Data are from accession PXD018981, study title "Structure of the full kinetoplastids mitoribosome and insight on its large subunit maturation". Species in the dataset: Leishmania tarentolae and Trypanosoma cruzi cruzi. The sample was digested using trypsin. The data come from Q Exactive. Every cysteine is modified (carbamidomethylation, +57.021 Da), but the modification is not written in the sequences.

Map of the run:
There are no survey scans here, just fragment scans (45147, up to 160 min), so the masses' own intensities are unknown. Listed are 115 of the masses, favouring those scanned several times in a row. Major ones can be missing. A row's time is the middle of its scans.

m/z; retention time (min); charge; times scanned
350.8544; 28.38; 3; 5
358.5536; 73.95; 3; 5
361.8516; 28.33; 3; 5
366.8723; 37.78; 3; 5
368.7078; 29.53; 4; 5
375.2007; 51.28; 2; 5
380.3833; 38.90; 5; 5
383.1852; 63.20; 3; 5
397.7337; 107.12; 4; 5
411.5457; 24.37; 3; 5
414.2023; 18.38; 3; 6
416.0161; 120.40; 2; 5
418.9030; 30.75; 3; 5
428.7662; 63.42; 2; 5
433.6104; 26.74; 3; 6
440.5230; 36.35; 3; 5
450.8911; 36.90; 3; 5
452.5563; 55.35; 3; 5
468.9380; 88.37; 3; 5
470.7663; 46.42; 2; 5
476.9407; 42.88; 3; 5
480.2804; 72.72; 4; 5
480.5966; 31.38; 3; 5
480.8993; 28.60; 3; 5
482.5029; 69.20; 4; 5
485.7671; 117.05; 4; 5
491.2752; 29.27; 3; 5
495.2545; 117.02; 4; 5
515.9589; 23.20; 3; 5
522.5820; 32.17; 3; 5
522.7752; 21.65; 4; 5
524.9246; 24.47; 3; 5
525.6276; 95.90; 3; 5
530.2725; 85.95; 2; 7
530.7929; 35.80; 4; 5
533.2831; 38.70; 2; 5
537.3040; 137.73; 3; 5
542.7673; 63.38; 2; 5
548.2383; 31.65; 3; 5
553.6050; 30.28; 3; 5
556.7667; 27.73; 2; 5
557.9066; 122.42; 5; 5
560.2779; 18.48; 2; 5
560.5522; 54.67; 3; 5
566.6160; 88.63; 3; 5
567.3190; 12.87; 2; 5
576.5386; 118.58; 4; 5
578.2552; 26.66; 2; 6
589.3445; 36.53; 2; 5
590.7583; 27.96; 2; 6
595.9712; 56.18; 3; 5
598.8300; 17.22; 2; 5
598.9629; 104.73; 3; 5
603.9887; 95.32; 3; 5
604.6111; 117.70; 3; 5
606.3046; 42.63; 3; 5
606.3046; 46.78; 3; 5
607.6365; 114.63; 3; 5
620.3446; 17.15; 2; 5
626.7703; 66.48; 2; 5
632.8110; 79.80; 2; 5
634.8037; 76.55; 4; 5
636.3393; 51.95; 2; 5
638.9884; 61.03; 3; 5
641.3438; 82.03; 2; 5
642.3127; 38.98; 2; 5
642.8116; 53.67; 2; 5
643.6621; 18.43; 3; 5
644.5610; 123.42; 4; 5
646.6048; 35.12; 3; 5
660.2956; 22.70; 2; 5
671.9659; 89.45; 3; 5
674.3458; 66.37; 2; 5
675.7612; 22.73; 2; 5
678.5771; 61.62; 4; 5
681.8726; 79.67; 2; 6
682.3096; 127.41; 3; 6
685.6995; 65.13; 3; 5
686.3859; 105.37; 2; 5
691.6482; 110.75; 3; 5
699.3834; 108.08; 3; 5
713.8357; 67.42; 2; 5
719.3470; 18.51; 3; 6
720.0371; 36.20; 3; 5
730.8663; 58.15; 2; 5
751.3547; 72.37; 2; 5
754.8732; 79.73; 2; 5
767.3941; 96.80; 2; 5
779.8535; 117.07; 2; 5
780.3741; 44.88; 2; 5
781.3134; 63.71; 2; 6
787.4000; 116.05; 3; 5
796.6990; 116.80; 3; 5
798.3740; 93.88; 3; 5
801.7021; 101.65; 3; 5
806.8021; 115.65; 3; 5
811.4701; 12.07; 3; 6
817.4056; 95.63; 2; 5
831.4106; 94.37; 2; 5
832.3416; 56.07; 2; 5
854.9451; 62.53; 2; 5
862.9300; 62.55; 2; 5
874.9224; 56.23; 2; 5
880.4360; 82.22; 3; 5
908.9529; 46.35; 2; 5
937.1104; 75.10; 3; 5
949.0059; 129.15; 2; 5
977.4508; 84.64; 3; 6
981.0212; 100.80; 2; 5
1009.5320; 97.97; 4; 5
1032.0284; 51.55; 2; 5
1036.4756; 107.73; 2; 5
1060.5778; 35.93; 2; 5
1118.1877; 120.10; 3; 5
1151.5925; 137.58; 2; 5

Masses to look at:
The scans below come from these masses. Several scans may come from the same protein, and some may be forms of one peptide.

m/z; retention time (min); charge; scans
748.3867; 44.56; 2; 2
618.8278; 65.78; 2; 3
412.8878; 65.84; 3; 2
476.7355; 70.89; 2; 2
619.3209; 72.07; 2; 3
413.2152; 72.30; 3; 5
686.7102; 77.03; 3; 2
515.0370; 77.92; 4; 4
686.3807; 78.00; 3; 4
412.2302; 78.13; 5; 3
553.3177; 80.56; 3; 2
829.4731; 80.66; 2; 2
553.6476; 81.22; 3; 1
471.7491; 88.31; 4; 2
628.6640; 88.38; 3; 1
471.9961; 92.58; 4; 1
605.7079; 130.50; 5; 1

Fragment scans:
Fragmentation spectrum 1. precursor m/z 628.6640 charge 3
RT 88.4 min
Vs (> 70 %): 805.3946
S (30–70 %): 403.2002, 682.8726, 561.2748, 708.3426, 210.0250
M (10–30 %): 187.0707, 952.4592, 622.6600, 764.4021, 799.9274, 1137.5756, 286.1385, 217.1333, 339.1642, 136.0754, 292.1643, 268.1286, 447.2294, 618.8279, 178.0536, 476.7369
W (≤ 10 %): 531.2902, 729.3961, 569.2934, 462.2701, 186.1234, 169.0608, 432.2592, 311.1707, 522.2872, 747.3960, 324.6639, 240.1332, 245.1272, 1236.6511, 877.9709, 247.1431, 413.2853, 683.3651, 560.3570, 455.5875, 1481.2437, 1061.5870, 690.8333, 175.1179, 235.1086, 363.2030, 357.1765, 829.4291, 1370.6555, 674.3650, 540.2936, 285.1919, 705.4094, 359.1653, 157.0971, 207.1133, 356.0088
Putative peptide: EGVAYKVGKFPFNANSR
How sure: confident, 99%
Annotation:
* 136.0754 = imm. Y
* 157.0971 = internal GV
* 169.0608 = b2-H2O
* 175.1179 = y1
* 186.1234 = internal GK
* 187.0707 = b2
* 207.1133 = internal AY-CO
* 235.1086 = internal AY
* 245.1272 = y2-NH3
* 268.1286 = b3-H2O
* 285.1919 = internal KVG
* 286.1385 = b3
* 292.1643 = internal YK
* 339.1642 = b4-H2O
* 357.1765 = b4
* 359.1653 = y3-NH3
* 363.2030 = internal AYK
* 403.2002 = y7^2+
* 413.2853 = internal KVGK
* 432.2592 = internal VGKF
* 447.2294 = y4
* 462.2701 = internal VAYK
* 476.7369 = y8^2+
* 531.2902 = b10-H2O^2+
* 540.2936 = b10^2+
* 561.2748 = y5
* 569.2934 = y10^2+
* 618.8279 = y11^2+
* 622.6600 = precursor-H2O^3+
* 674.3650 = y12-NH3^2+
* 682.8726 = y12^2+
* 708.3426 = y6
* 729.3961 = b7-H2O
* 747.3960 = b7
* 764.4021 = y13^2+
* 799.9274 = y14^2+
* 805.3946 = y7
* 877.9709 = y16^2+
* 952.4592 = y8
* 1061.5870 = b10-H2O
* 1137.5756 = y10
* 1236.6511 = y11

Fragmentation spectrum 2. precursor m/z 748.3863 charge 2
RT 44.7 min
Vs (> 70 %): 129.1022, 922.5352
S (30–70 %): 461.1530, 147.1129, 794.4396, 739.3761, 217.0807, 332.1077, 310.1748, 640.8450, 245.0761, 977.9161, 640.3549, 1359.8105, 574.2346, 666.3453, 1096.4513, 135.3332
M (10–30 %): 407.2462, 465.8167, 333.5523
Putative peptide: SEDELKKEGVAYK
How sure: confident, 99%
Annotation:
* 129.1022 = y1-H2O
* 147.1129 = y1
* 217.0807 = b2
* 245.0761 = internal ED
* 310.1748 = y2
* 332.1077 = b3
* 461.1530 = b4
* 574.2346 = b5
* 640.3549 = y11^2+
* 666.3453 = y6
* 739.3761 = precursor-H2O^2+
* 794.4396 = y7
* 922.5352 = y8

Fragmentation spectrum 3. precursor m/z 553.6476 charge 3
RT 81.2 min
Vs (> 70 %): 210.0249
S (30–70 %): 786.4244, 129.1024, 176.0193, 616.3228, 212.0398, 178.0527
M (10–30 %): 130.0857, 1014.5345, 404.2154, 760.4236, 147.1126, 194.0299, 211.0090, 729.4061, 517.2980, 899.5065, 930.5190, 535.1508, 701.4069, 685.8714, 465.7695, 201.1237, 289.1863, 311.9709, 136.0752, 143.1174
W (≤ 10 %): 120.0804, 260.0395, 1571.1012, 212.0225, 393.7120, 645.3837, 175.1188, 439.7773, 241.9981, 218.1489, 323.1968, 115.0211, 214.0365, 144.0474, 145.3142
Putative peptide: RPFTGGLGLDKIN(+0.98)AAK
How sure: confident, 99%
Annotation:
* 120.0804 = imm. F
* 129.1024 = y1-H2O
* 130.0857 = y1-NH3
* 147.1126 = y1
* 201.1237 = y2-NH3
* 218.1489 = y2
* 289.1863 = y3
* 323.1968 = y6^2+
* 393.7120 = b8^2+
* 404.2154 = y4
* 465.7695 = y9^2+
* 517.2980 = y5
* 616.3228 = b6
* 645.3837 = y6
* 685.8714 = b13^2+
* 701.4069 = a7
* 729.4061 = b7
* 760.4236 = y7
* 786.4244 = b8
* 899.5065 = b9
* 930.5190 = y9
* 1014.5345 = b10

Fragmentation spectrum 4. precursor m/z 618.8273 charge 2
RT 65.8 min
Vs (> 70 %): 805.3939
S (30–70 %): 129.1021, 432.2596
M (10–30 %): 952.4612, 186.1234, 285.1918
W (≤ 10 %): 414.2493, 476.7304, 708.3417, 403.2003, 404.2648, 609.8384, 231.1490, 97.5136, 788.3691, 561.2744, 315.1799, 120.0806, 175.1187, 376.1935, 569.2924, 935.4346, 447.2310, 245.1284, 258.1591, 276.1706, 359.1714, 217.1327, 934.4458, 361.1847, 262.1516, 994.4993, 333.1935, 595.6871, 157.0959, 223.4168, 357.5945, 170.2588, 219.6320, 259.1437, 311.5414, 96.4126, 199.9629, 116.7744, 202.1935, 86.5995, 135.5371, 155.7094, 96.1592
Compared with scan 1, the neutral mass is about 647.33 Da lighter. Shared peaks include scan 1's y4, y5, y6, y7, y7^2+, y8, y8^2+ and y10^2+.
Putative peptide: VGKFPFNANSR
How sure: confident, 99%
Annotation:
* 120.0806 = imm. F
* 129.1021 = a2
* 157.0959 = b2
* 175.1187 = y1
* 186.1234 = internal GK
* 217.1327 = internal FP-CO
* 245.1284 = internal FP
* 262.1516 = y2
* 276.1706 = internal KF
* 285.1918 = b3
* 333.1935 = internal GKF
* 359.1714 = internal PFN
* 376.1935 = y3
* 403.2003 = y7^2+
* 404.2648 = a4
* 414.2493 = b4-H2O
* 432.2596 = b4
* 447.2310 = y4
* 476.7304 = y8^2+
* 561.2744 = y5
* 569.2924 = y10^2+
* 708.3417 = y6
* 788.3691 = y7-NH3
* 805.3939 = y7
* 934.4458 = y8-H2O
* 935.4346 = y8-NH3
* 952.4612 = y8

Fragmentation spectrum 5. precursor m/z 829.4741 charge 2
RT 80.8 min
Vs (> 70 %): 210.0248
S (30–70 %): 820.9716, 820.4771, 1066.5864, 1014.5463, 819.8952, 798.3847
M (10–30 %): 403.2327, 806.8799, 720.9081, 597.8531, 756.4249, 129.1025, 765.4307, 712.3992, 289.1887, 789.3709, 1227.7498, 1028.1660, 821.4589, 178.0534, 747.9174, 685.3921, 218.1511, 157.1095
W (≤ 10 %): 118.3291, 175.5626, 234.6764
Against scan 3, this peptide measures about 0.99 Da lighter. Recurring here: scan 3's b10, y2 and y3. Moved by the same mass, divided by the ion's charge: scan 3's b13^2+ to 685.3921, y4 to 403.2327.
Putative peptide: RPFTGGLGLDKINAAK
How sure: fairly confident, 90%
Annotation:
* 129.1025 = y1-H2O
* 218.1511 = y2
* 289.1887 = y3
* 403.2327 = y4
* 685.3921 = b13^2+
* 712.3992 = b14-NH3^2+
* 720.9081 = b14^2+
* 747.9174 = b15-NH3^2+
* 756.4249 = b15^2+
* 820.4771 = precursor-H2O^2+
* 820.9716 = precursor-NH3^2+
* 1014.5463 = b10

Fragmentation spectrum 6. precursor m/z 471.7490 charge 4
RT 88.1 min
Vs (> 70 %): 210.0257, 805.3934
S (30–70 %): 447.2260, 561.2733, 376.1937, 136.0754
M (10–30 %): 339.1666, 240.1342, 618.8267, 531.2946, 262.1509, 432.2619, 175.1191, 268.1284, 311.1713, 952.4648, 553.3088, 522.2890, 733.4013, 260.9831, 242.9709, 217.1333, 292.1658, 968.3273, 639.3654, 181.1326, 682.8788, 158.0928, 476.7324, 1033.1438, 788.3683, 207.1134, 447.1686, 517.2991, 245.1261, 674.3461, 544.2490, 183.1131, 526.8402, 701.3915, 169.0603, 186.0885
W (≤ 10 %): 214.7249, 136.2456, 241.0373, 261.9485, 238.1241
Same neutral mass as scan 1, in a different charge state and at about the same time. Shared peaks include that scan's y1, y4, y5, y7, y8, y8^2+, y11^2+ and y12^2+.
Putative peptide: EGVAYKVGKFPFNANSR
How sure: confident, 99%
Annotation:
* 136.0754 = imm. Y
* 158.0928 = y1-NH3
* 169.0603 = b2-H2O
* 175.1191 = y1
* 186.0885 = internal NA
* 245.1261 = y2-NH3
* 262.1509 = y2
* 268.1284 = b3-H2O
* 292.1658 = internal YK
* 339.1666 = b4-H2O
* 376.1937 = y3
* 432.2619 = internal VGKF
* 447.2260 = y4
* 476.7324 = y8^2+
* 531.2946 = b10-H2O^2+
* 544.2490 = y5-NH3
* 561.2733 = y5
* 618.8267 = y11^2+
* 682.8788 = y12^2+
* 788.3683 = y7-NH3
* 805.3934 = y7
* 952.4648 = y8

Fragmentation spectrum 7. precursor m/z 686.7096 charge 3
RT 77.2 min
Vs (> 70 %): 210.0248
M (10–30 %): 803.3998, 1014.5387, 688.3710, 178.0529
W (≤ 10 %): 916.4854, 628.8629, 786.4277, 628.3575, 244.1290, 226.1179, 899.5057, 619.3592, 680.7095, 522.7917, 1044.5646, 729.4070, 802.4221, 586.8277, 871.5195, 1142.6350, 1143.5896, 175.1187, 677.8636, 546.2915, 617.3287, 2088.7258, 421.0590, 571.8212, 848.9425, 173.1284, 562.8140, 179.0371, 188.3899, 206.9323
Against scan 3, the neutral mass is about 399.19 Da heavier. Shared peaks include scan 3's b7, b8, b9 and b10. Moved by the same mass: that scan's y1 to 546.2915 (y4 here), y2 to 617.3287 (y5 here), y3 to 688.3710 (y6 here), y4 to 803.3998 (y7 here), y5 to 916.4854 (y8 here).
Putative peptide: RPFTGGLGLDKIN(+0.98)AAKNER
How sure: confident, 99%
Annotation:
* 175.1187 = y1
* 244.1290 = internal DK
* 522.7917 = y9^2+
* 546.2915 = y4
* 562.8140 = b11-H2O^2+
* 571.8212 = b11^2+
* 617.3287 = y5
* 619.3592 = b12-H2O^2+
* 628.3575 = b12^2+
* 628.8629 = b12^2+ isotope
* 680.7095 = precursor-H2O^3+
* 688.3710 = y6
* 729.4070 = b7
* 786.4277 = b8
* 803.3998 = y7
* 871.5195 = a9
* 899.5057 = b9
* 916.4854 = y8
* 1014.5387 = b10
* 1044.5646 = y9
* 1142.6350 = b11

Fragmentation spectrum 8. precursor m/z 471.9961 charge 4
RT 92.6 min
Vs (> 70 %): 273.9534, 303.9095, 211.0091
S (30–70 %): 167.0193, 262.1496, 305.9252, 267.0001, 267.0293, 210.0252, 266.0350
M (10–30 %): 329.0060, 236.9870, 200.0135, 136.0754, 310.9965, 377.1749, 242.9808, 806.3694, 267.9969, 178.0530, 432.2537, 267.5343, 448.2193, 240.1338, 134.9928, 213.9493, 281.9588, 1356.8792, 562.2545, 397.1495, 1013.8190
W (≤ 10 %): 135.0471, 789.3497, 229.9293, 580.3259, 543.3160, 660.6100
Relative to scan 6, this peptide measures about 0.99 Da heavier. The peaks in common include that scan's y2. Moved by the same mass: that scan's y3 to 377.1749, y5 to 562.2545, y7 to 806.3694.
Putative peptide: EGVAYKVGKFPFNAN(+0.98)SR
How sure: fairly confident, 90%
Annotation:
* 136.0754 = imm. Y
* 262.1496 = y2
* 377.1749 = y3
* 562.2545 = y5
* 789.3497 = y7-NH3
* 806.3694 = y7

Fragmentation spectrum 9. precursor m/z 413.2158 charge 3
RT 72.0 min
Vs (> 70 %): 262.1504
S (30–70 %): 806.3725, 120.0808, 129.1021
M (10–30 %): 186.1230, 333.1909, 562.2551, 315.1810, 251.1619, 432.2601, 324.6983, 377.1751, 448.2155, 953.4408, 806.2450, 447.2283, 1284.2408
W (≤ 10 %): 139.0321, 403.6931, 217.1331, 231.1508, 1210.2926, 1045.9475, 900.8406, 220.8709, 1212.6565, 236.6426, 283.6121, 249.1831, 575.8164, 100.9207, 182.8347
Relative to scan 4, the neutral mass is about 0.99 Da heavier. The peaks in common include scan 4's b4 and y2. Moved by the same mass, divided by the ion's charge: that scan's y3 to 377.1751, y4 to 448.2155, y5 to 562.2551, y7 to 806.3725, y7^2+ to 403.6931.
Putative peptide: VGKFPFNAN(+0.98)SR
How sure: confident, 99%
Annotation:
* 120.0808 = imm. F
* 129.1021 = a2
* 186.1230 = internal GK
* 262.1504 = y2
* 333.1909 = internal GKF
* 377.1751 = y3
* 403.6931 = y7^2+
* 432.2601 = b4
* 448.2155 = y4
* 562.2551 = y5
* 806.3725 = y7
* 953.4408 = y8

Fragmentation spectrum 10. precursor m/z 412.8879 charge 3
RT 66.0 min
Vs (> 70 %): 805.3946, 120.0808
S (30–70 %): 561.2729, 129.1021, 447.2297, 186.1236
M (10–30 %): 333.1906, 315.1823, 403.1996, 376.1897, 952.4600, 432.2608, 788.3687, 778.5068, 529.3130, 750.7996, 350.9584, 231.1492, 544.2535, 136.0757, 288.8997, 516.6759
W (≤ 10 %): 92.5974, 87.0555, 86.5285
Same neutral mass as scan 4, in a different charge state and at about the same time. Recurring here: that scan's b4, y3, y4, y5, y7, y7^2+ and y8.
Putative peptide: VGKFPFNANSR
How sure: confident, 99%
Annotation:
* 87.0555 = imm. N
* 120.0808 = imm. F
* 129.1021 = a2
* 186.1236 = internal GK
* 333.1906 = internal GKF
* 376.1897 = y3
* 403.1996 = y7^2+
* 432.2608 = b4
* 447.2297 = y4
* 529.3130 = b5
* 544.2535 = internal PFNAN
* 561.2729 = y5
* 788.3687 = y7-NH3
* 805.3946 = y7
* 952.4600 = y8

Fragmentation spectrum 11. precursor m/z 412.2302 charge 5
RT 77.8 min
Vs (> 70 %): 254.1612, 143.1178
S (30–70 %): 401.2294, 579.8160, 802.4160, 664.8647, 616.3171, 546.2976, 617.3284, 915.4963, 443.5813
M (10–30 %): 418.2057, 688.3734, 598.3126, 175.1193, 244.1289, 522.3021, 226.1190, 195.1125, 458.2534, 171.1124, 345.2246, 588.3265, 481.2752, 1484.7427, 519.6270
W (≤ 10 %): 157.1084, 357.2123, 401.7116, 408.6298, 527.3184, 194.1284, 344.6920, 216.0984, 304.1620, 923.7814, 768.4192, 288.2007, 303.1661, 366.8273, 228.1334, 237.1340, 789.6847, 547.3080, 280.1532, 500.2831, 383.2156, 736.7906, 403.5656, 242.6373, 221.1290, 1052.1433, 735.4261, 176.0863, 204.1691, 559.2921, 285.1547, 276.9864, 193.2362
Compared with scan 7, this peptide measures about 0.99 Da lighter. The peaks in common include scan 7's y1, y4, y5 and y6. Shifted by that mass, divided by the ion's charge: scan 7's y7 to 802.4160, y8 to 915.4963, y9^2+ to 522.3021.
Putative peptide: RPFTGGLGLDKINAAKNER
How sure: confident, 99%
Annotation:
* 143.1178 = internal GL-CO
* 157.1084 = y1-H2O
* 171.1124 = internal GL
* 175.1193 = y1
* 216.0984 = internal TGG
* 228.1334 = internal IN
* 237.1340 = b2-NH3
* 242.6373 = b4-H2O^2+
* 244.1289 = internal DK
* 254.1612 = b2
* 280.1532 = b5^2+
* 285.1547 = internal GGLG
* 304.1620 = y2
* 344.6920 = y6^2+
* 357.2123 = internal LDK
* 383.2156 = b3-H2O
* 401.2294 = b3
* 401.7116 = y7^2+
* 408.6298 = precursor-H2O^5+
* 418.2057 = y3
* 443.5813 = y12^3+
* 458.2534 = y8^2+
* 481.2752 = y13^3+
* 500.2831 = y14^3+
* 522.3021 = y9^2+
* 546.2976 = y4
* 547.3080 = b16^3+
* 559.2921 = b5
* 579.8160 = y10^2+
* 588.3265 = a6
* 598.3126 = b6-H2O
* 616.3171 = b6
* 617.3284 = y5
* 664.8647 = y12^2+
* 688.3734 = y6
* 768.4192 = b8-H2O
* 802.4160 = y7
* 915.4963 = y8

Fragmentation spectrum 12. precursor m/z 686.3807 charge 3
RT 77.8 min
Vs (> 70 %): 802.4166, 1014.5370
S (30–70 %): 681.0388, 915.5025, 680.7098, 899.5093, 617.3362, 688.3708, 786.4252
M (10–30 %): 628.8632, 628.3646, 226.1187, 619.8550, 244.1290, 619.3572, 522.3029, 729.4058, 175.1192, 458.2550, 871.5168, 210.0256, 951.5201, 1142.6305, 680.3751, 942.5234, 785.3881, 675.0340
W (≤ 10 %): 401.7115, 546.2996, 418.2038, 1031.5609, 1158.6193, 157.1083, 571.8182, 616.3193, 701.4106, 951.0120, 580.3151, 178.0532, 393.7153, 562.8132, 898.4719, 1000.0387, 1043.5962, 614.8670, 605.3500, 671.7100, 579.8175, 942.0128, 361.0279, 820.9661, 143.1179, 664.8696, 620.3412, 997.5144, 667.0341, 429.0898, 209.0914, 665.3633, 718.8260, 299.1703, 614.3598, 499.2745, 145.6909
The same neutral mass as scan 11, at another charge and at about the same time. The peaks in common include scan 11's y6, y7, y7^2+, y8, y8^2+, y9^2+, y10^2+ and y12^2+.
Putative peptide: RPFTGGLGLDKINAAKNER
How sure: confident, 99%
Annotation:
* 157.1083 = y1-H2O
* 175.1192 = y1
* 244.1290 = internal DK
* 299.1703 = internal INA
* 393.7153 = b8^2+
* 401.7115 = y7^2+
* 418.2038 = y3
* 458.2550 = y8^2+
* 522.3029 = y9^2+
* 546.2996 = y4
* 562.8132 = b11-H2O^2+
* 571.8182 = b11^2+
* 579.8175 = y10^2+
* 616.3193 = b6
* 617.3362 = y5
* 619.3572 = b12-H2O^2+
* 619.8550 = b12-NH3^2+
* 628.3646 = b12^2+
* 628.8632 = b12^2+ isotope
* 664.8696 = y12^2+
* 680.3751 = precursor-H2O^3+
* 680.7098 = precursor-NH3^3+
* 681.0388 = precursor-NH3^3+ isotope
* 688.3708 = y6
* 701.4106 = a7
* 729.4058 = b7
* 785.3881 = y7-NH3
* 786.4252 = b8
* 802.4166 = y7
* 871.5168 = a9
* 898.4719 = y8-NH3
* 899.5093 = b9
* 915.5025 = y8
* 942.0128 = b18^2+
* 951.0120 = y18^2+
* 951.5201 = y18^2+ isotope
* 997.5144 = b10-NH3
* 1014.5370 = b10
* 1043.5962 = y9
* 1142.6305 = b11
* 1158.6193 = y10

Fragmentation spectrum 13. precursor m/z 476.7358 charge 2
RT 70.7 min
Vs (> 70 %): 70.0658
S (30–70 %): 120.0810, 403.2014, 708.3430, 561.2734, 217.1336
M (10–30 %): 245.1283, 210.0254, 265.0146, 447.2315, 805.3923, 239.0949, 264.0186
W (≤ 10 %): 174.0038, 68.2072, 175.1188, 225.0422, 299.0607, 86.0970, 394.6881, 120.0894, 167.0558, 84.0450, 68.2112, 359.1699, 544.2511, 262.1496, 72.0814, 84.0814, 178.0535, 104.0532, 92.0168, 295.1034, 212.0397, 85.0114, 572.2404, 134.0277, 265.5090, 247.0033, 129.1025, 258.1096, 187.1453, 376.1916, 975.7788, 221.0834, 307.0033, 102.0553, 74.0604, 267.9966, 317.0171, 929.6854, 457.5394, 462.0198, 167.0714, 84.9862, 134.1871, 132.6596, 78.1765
Against scan 4, this peptide measures about 284.18 Da lighter. Recurring here: scan 4's y1, y2, y3, y4, y5, y6, y7 and y7^2+.
Putative peptide: FPFNANSR
How sure: confident, 99%
Annotation:
* 70.0658 = imm. P
* 120.0810 = imm. F
* 175.1188 = y1
* 217.1336 = a2
* 245.1283 = b2
* 262.1496 = y2
* 359.1699 = y3-NH3
* 376.1916 = y3
* 394.6881 = y7-NH3^2+
* 403.2014 = y7^2+
* 447.2315 = y4
* 544.2511 = y5-NH3
* 561.2734 = y5
* 708.3430 = y6
* 805.3923 = y7

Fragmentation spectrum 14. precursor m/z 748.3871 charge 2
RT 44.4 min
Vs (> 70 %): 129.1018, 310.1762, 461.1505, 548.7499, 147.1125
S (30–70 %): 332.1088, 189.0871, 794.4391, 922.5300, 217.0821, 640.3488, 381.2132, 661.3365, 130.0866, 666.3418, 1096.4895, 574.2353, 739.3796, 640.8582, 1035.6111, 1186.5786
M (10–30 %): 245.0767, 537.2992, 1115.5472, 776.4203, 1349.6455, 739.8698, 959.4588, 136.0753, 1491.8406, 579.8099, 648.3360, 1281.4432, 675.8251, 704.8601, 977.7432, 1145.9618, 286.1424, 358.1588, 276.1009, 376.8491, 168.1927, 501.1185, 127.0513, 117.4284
The same precursor as scan 2 and at about the same time. The peaks in common include scan 2's b4, b5, y1, y2, y6, y7, y8 and y11^2+.
Putative peptide: SEDELKKEGVAYK
How sure: confident, 99%
Annotation:
* 129.1018 = y1-H2O
* 130.0866 = y1-NH3
* 136.0753 = imm. Y
* 147.1125 = y1
* 189.0871 = a2
* 217.0821 = b2
* 245.0767 = internal ED
* 310.1762 = y2
* 332.1088 = b3
* 358.1588 = internal DEL
* 381.2132 = y3
* 461.1505 = b4
* 537.2992 = y5
* 574.2353 = b5
* 640.3488 = y11^2+
* 648.3360 = y6-H2O
* 666.3418 = y6
* 704.8601 = y12^2+
* 739.3796 = precursor-H2O^2+
* 739.8698 = precursor-NH3^2+
* 776.4203 = y7-H2O
* 794.4391 = y7
* 922.5300 = y8
* 959.4588 = b8
* 1035.6111 = y9
* 1115.5472 = b10
* 1186.5786 = b11
* 1349.6455 = b12

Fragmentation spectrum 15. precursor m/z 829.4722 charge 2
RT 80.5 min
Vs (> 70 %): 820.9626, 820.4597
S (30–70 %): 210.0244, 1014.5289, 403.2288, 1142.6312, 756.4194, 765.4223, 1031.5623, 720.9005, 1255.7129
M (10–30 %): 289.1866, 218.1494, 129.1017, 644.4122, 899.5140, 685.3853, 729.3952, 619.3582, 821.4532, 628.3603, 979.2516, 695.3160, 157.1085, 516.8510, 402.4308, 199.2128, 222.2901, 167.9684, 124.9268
The same precursor as scan 5 and at about the same time. The peaks in common include scan 5's b10, b13^2+, b14^2+, b15^2+, y2, y3 and y4.
Putative peptide: RPFTGGLGLDKINAAK
How sure: confident, 99%
Annotation:
* 129.1017 = y1-H2O
* 218.1494 = y2
* 289.1866 = y3
* 403.2288 = y4
* 619.3582 = b12-H2O^2+
* 628.3603 = b12^2+
* 644.4122 = y6
* 685.3853 = b13^2+
* 720.9005 = b14^2+
* 756.4194 = b15^2+
* 820.4597 = precursor-H2O^2+
* 820.9626 = precursor-NH3^2+
* 899.5140 = b9
* 1014.5289 = b10
* 1142.6312 = b11
* 1255.7129 = b12

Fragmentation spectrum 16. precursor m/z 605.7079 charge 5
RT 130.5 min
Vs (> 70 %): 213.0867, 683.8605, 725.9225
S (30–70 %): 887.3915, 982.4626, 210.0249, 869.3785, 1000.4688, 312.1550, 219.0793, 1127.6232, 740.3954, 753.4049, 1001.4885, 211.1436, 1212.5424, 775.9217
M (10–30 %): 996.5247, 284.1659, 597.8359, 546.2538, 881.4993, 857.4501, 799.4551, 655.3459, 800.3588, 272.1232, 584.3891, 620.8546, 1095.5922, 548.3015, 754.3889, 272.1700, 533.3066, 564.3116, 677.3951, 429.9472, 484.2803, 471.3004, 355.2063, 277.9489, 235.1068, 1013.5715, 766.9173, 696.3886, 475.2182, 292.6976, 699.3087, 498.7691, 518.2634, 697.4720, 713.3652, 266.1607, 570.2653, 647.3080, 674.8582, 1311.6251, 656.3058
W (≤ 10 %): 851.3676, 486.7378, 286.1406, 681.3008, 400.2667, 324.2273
Putative peptide: IGDHFETSIPDVYAIGDVVDKGPMLAHK
How sure: confident, 99%
Annotation:
* 211.1436 = internal IP
* 213.0867 = internal PD
* 235.1068 = internal YA
* 266.1607 = y2-H2O
* 272.1232 = internal GDV
* 286.1406 = b3
* 312.1550 = internal PDV
* 355.2063 = y3
* 475.2182 = internal PDVY
* 498.7691 = y9^2+
* 546.2538 = internal PDVYA
* 548.3015 = y10^2+
* 570.2653 = b5
* 597.8359 = y11^2+
* 647.3080 = b12-H2O^2+
* 655.3459 = y12^2+
* 656.3058 = b12^2+
* 674.8582 = y13-H2O^2+
* 681.3008 = b6-H2O
* 683.8605 = y13^2+
* 696.3886 = y6
* 699.3087 = b6
* 740.3954 = y14^2+
* 753.4049 = y7
* 766.9173 = y15-H2O^2+
* 775.9217 = y15^2+
* 800.3588 = b7
* 857.4501 = y16^2+
* 869.3785 = b8-H2O
* 881.4993 = y8
* 887.3915 = b8
* 982.4626 = b9-H2O
* 996.5247 = y9
* 1000.4688 = b9
* 1095.5922 = y10
* 1212.5424 = b11
* 1311.6251 = b12

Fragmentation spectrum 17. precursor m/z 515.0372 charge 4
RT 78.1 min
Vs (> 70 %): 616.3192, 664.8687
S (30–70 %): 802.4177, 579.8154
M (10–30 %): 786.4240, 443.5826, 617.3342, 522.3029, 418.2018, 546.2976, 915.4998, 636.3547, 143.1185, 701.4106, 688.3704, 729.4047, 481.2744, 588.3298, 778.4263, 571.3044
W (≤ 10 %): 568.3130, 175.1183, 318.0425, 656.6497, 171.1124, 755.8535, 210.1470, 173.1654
The same neutral mass as scan 12, in a different charge state and at about the same time. Recurring here: that scan's y4, y5, y6, y7, y8, y9^2+, y10^2+ and y12^2+.
Putative peptide: RPFTGGLGLDKINAAKNER
How sure: confident, 99%
Annotation:
* 143.1185 = internal GL-CO
* 171.1124 = internal GL
* 175.1183 = y1
* 418.2018 = y3
* 443.5826 = y12^3+
* 481.2744 = y13^3+
* 522.3029 = y9^2+
* 546.2976 = y4
* 571.3044 = y10-NH3^2+
* 579.8154 = y10^2+
* 616.3192 = b6
* 617.3342 = y5
* 636.3547 = y11^2+
* 664.8687 = y12^2+
* 688.3704 = y6
* 701.4106 = a7
* 729.4047 = b7
* 778.4263 = y15^2+
* 786.4240 = b8
* 802.4177 = y7
* 915.4998 = y8

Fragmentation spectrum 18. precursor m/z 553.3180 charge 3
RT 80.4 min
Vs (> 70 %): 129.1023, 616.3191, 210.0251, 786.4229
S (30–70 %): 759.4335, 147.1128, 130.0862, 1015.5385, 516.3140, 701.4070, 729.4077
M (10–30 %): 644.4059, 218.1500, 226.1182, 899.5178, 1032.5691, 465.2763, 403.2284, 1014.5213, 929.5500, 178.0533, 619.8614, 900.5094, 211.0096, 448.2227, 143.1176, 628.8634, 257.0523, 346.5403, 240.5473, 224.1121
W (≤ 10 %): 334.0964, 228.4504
The same neutral mass as scan 15, in a different charge state and at about the same time. Recurring here: that scan's b9, b10, y2, y4 and y6.
Putative peptide: RPFTGGLGLDKINAAK
How sure: confident, 99%
Annotation:
* 129.1023 = y1-H2O
* 130.0862 = y1-NH3
* 147.1128 = y1
* 218.1500 = y2
* 403.2284 = y4
* 465.2763 = y9^2+
* 516.3140 = y5
* 616.3191 = b6
* 644.4059 = y6
* 701.4070 = a7
* 729.4077 = b7
* 759.4335 = y7
* 786.4229 = b8
* 899.5178 = b9
* 929.5500 = y9
* 1014.5213 = b10

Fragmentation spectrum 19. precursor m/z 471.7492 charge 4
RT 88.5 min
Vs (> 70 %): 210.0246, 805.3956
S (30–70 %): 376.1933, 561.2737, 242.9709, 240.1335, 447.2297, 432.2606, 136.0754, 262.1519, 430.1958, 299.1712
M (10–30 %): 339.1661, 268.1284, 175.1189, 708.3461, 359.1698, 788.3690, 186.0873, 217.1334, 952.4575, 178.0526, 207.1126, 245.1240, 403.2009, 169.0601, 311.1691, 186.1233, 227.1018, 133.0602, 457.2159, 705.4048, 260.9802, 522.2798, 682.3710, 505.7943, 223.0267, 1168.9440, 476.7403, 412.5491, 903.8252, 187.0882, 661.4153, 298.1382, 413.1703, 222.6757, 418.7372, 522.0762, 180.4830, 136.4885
Same precursor as scan 6 and at about the same time. Recurring here: that scan's y1, y2, y3, y4, y5, y7, y8 and y8^2+.
Putative peptide: EGVAYKVGKFPFNANSR
How sure: confident, 99%
Annotation:
* 136.0754 = imm. Y
* 169.0601 = b2-H2O
* 175.1189 = y1
* 186.0873 = internal NA
* 186.1233 = internal GK
* 245.1240 = y2-NH3
* 262.1519 = y2
* 268.1284 = b3-H2O
* 339.1661 = b4-H2O
* 359.1698 = y3-NH3
* 376.1933 = y3
* 403.2009 = y7^2+
* 432.2606 = internal VGKF
* 447.2297 = y4
* 476.7403 = y8^2+
* 561.2737 = y5
* 708.3461 = y6
* 788.3690 = y7-NH3
* 805.3956 = y7
* 952.4575 = y8

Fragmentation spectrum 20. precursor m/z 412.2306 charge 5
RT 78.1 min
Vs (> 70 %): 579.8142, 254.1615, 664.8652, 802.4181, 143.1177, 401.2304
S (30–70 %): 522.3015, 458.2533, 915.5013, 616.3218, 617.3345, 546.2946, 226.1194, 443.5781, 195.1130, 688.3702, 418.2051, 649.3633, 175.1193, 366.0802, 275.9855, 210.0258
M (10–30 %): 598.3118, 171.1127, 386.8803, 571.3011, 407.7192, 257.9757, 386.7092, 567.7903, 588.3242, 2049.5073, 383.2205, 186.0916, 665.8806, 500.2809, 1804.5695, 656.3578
Same precursor as scan 11 and at about the same time. The peaks in common include that scan's y7, y8, y8^2+, y9^2+, y10^2+, y12^2+, y12^3+ and y14^3+.
Putative peptide: RPFTGGLGLDKINAAKNER
How sure: confident, 99%
Annotation:
* 143.1177 = internal GL-CO
* 171.1127 = internal GL
* 175.1193 = y1
* 254.1615 = b2
* 383.2205 = b3-H2O
* 386.8803 = y10^3+
* 401.2304 = b3
* 418.2051 = y3
* 443.5781 = y12^3+
* 458.2533 = y8^2+
* 500.2809 = y14^3+
* 522.3015 = y9^2+
* 546.2946 = y4
* 571.3011 = y10-NH3^2+
* 579.8142 = y10^2+
* 588.3242 = a6
* 598.3118 = b6-H2O
* 616.3218 = b6
* 617.3345 = y5
* 656.3578 = y12-NH3^2+
* 664.8652 = y12^2+
* 688.3702 = y6
* 802.4181 = y7
* 915.5013 = y8

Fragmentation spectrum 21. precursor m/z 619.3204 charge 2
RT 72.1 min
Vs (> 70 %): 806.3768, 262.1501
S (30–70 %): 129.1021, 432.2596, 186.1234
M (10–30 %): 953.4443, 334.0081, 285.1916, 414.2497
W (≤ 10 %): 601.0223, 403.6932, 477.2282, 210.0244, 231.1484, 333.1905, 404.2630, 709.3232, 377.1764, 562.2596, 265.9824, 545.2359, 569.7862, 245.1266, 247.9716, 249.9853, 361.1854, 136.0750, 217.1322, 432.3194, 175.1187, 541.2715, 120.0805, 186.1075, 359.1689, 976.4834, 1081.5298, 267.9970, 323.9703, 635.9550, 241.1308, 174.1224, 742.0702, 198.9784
The same neutral mass as scan 9, at another charge and at about the same time. Recurring here: that scan's b4, y2, y3, y5, y7, y7^2+ and y8.
Putative peptide: VGKFPFNAN(+0.98)SR
How sure: confident, 99%
Annotation:
* 120.0805 = imm. F
* 129.1021 = a2
* 175.1187 = y1
* 186.1234 = internal GK
* 245.1266 = y2-NH3
* 262.1501 = y2
* 285.1916 = b3
* 333.1905 = internal GKF
* 359.1689 = y3-H2O
* 377.1764 = y3
* 403.6932 = y7^2+
* 404.2630 = a4
* 414.2497 = b4-H2O
* 432.2596 = b4
* 477.2282 = y8^2+
* 541.2715 = y9^2+
* 545.2359 = y5-NH3
* 562.2596 = y5
* 569.7862 = y10^2+
* 709.3232 = y6
* 806.3768 = y7
* 953.4443 = y8
* 976.4834 = b9
* 1081.5298 = y9

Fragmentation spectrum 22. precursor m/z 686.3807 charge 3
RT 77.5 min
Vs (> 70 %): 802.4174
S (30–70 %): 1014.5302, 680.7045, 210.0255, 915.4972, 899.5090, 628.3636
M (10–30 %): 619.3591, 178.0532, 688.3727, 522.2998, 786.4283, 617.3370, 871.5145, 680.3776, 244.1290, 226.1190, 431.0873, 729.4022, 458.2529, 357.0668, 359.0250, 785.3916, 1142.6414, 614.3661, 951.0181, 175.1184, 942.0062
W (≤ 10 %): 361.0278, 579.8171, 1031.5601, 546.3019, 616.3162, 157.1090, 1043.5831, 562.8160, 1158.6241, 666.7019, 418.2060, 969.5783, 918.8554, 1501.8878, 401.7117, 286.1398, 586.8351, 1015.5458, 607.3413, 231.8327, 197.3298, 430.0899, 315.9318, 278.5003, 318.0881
The same precursor as scan 12 and at about the same time. The peaks in common include scan 12's y7^2+, y8, y8^2+, y9, y9^2+, y10, y10^2+ and y18^2+.
Putative peptide: RPFTGGLGLDKINAAKNER
How sure: confident, 99%
Annotation:
* 157.1090 = y1-H2O
* 175.1184 = y1
* 244.1290 = internal DK
* 286.1398 = internal GLD
* 401.7117 = y7^2+
* 418.2060 = y3
* 458.2529 = y8^2+
* 522.2998 = y9^2+
* 546.3019 = y4
* 562.8160 = b11-H2O^2+
* 579.8171 = y10^2+
* 616.3162 = b6
* 617.3370 = y5
* 619.3591 = b12-H2O^2+
* 628.3636 = b12^2+
* 680.3776 = precursor-H2O^3+
* 680.7045 = precursor-NH3^3+
* 688.3727 = y6
* 729.4022 = b7
* 785.3916 = y7-NH3
* 786.4283 = b8
* 802.4174 = y7
* 871.5145 = a9
* 899.5090 = b9
* 915.4972 = y8
* 942.0062 = b18^2+
* 951.0181 = y18^2+
* 1014.5302 = b10
* 1043.5831 = y9
* 1142.6414 = b11
* 1158.6241 = y10

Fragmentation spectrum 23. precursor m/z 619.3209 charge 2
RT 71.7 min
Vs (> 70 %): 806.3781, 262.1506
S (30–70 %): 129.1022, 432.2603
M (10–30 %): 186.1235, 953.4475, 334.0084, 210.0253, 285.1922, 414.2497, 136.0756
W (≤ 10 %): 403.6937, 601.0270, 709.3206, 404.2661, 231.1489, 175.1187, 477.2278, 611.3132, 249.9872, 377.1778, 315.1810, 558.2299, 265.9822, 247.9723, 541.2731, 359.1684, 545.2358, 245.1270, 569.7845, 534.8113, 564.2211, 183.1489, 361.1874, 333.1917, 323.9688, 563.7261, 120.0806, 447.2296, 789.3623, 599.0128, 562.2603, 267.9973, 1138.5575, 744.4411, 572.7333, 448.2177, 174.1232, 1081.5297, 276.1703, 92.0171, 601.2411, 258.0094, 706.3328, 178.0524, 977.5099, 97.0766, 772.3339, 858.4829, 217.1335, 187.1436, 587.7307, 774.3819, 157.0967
Same precursor as scan 21 and at about the same time. Shared peaks include scan 21's y6, y7, y7^2+, y8, y8^2+, y9, y9^2+ and y10^2+.
Putative peptide: VGKFPFNAN(+0.98)SR
How sure: confident, 98%
Annotation:
* 120.0806 = imm. F
* 129.1022 = a2
* 157.0967 = b2
* 175.1187 = y1
* 186.1235 = internal GK
* 245.1270 = y2-NH3
* 262.1506 = y2
* 276.1703 = internal KF
* 285.1922 = b3
* 333.1917 = internal GKF
* 359.1684 = y3-H2O
* 377.1778 = y3
* 403.6937 = y7^2+
* 404.2661 = a4
* 414.2497 = b4-H2O
* 432.2603 = b4
* 448.2177 = y4
* 477.2278 = y8^2+
* 541.2731 = y9^2+
* 545.2358 = y5-NH3
* 562.2603 = y5
* 569.7845 = y10^2+
* 709.3206 = y6
* 806.3781 = y7
* 953.4475 = y8
* 1081.5297 = y9
* 1138.5575 = y10

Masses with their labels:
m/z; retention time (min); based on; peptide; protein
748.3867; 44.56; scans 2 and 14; SEDELKKEGVAYK; Dihydrolipoyl dehydrogenase (A0A7J6Y8L3)
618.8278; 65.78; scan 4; VGKFPFNANSR; Dihydrolipoyl dehydrogenase (A0A7J6Y8L3)
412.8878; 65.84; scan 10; VGKFPFNANSR; Dihydrolipoyl dehydrogenase (A0A7J6Y8L3)
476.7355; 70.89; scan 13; FPFNANSR; Dihydrolipoyl dehydrogenase (A0A7J6Y8L3)
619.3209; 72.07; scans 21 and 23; VGKFPFNAN(+0.98)SR; Dihydrolipoyl dehydrogenase (A0A7J6Y8L3)
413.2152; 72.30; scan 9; VGKFPFNAN(+0.98)SR; Dihydrolipoyl dehydrogenase (A0A7J6Y8L3)
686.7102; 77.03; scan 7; RPFTGGLGLDKIN(+0.98)AAKNER; Dihydrolipoyl dehydrogenase (A0A7J6Y8L3)
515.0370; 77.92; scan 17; RPFTGGLGLDKINAAKNER; Dihydrolipoyl dehydrogenase (A0A7J6Y8L3)
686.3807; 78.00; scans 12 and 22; RPFTGGLGLDKINAAKNER; Dihydrolipoyl dehydrogenase (A0A7J6Y8L3)
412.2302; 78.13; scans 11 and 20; RPFTGGLGLDKINAAKNER; Dihydrolipoyl dehydrogenase (A0A7J6Y8L3)
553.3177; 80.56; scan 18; RPFTGGLGLDKINAAK; Dihydrolipoyl dehydrogenase (A0A7J6Y8L3)
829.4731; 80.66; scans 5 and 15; RPFTGGLGLDKINAAK; Dihydrolipoyl dehydrogenase (A0A7J6Y8L3)
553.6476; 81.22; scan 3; RPFTGGLGLDKIN(+0.98)AAK; Dihydrolipoyl dehydrogenase (A0A7J6Y8L3)
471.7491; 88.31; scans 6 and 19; EGVAYKVGKFPFNANSR; Dihydrolipoyl dehydrogenase (A0A7J6Y8L3)
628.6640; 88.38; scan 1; EGVAYKVGKFPFNANSR; Dihydrolipoyl dehydrogenase (A0A7J6Y8L3)
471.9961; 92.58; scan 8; EGVAYKVGKFPFNAN(+0.98)SR; Dihydrolipoyl dehydrogenase (A0A7J6Y8L3)
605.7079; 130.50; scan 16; IGDHFETSIPDVYAIGDVVDKGPMLAHK; Dihydrolipoyl dehydrogenase (A0A7J6Y8L3)

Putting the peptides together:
- Scans 1, 2, 3, 4, 5, 6, 7, 8, 9, 10, 11, 12, 13, 14, 15, 16, 17, 18, 19, 20, 21, 22 and 23: 7 peptides of Dihydrolipoyl dehydrogenase (ECC02_003979, A0A7J6Y8L3, Trypanosoma cruzi). These scans cover residues 388-406, 411-438 and 478-501 of its 581 residues.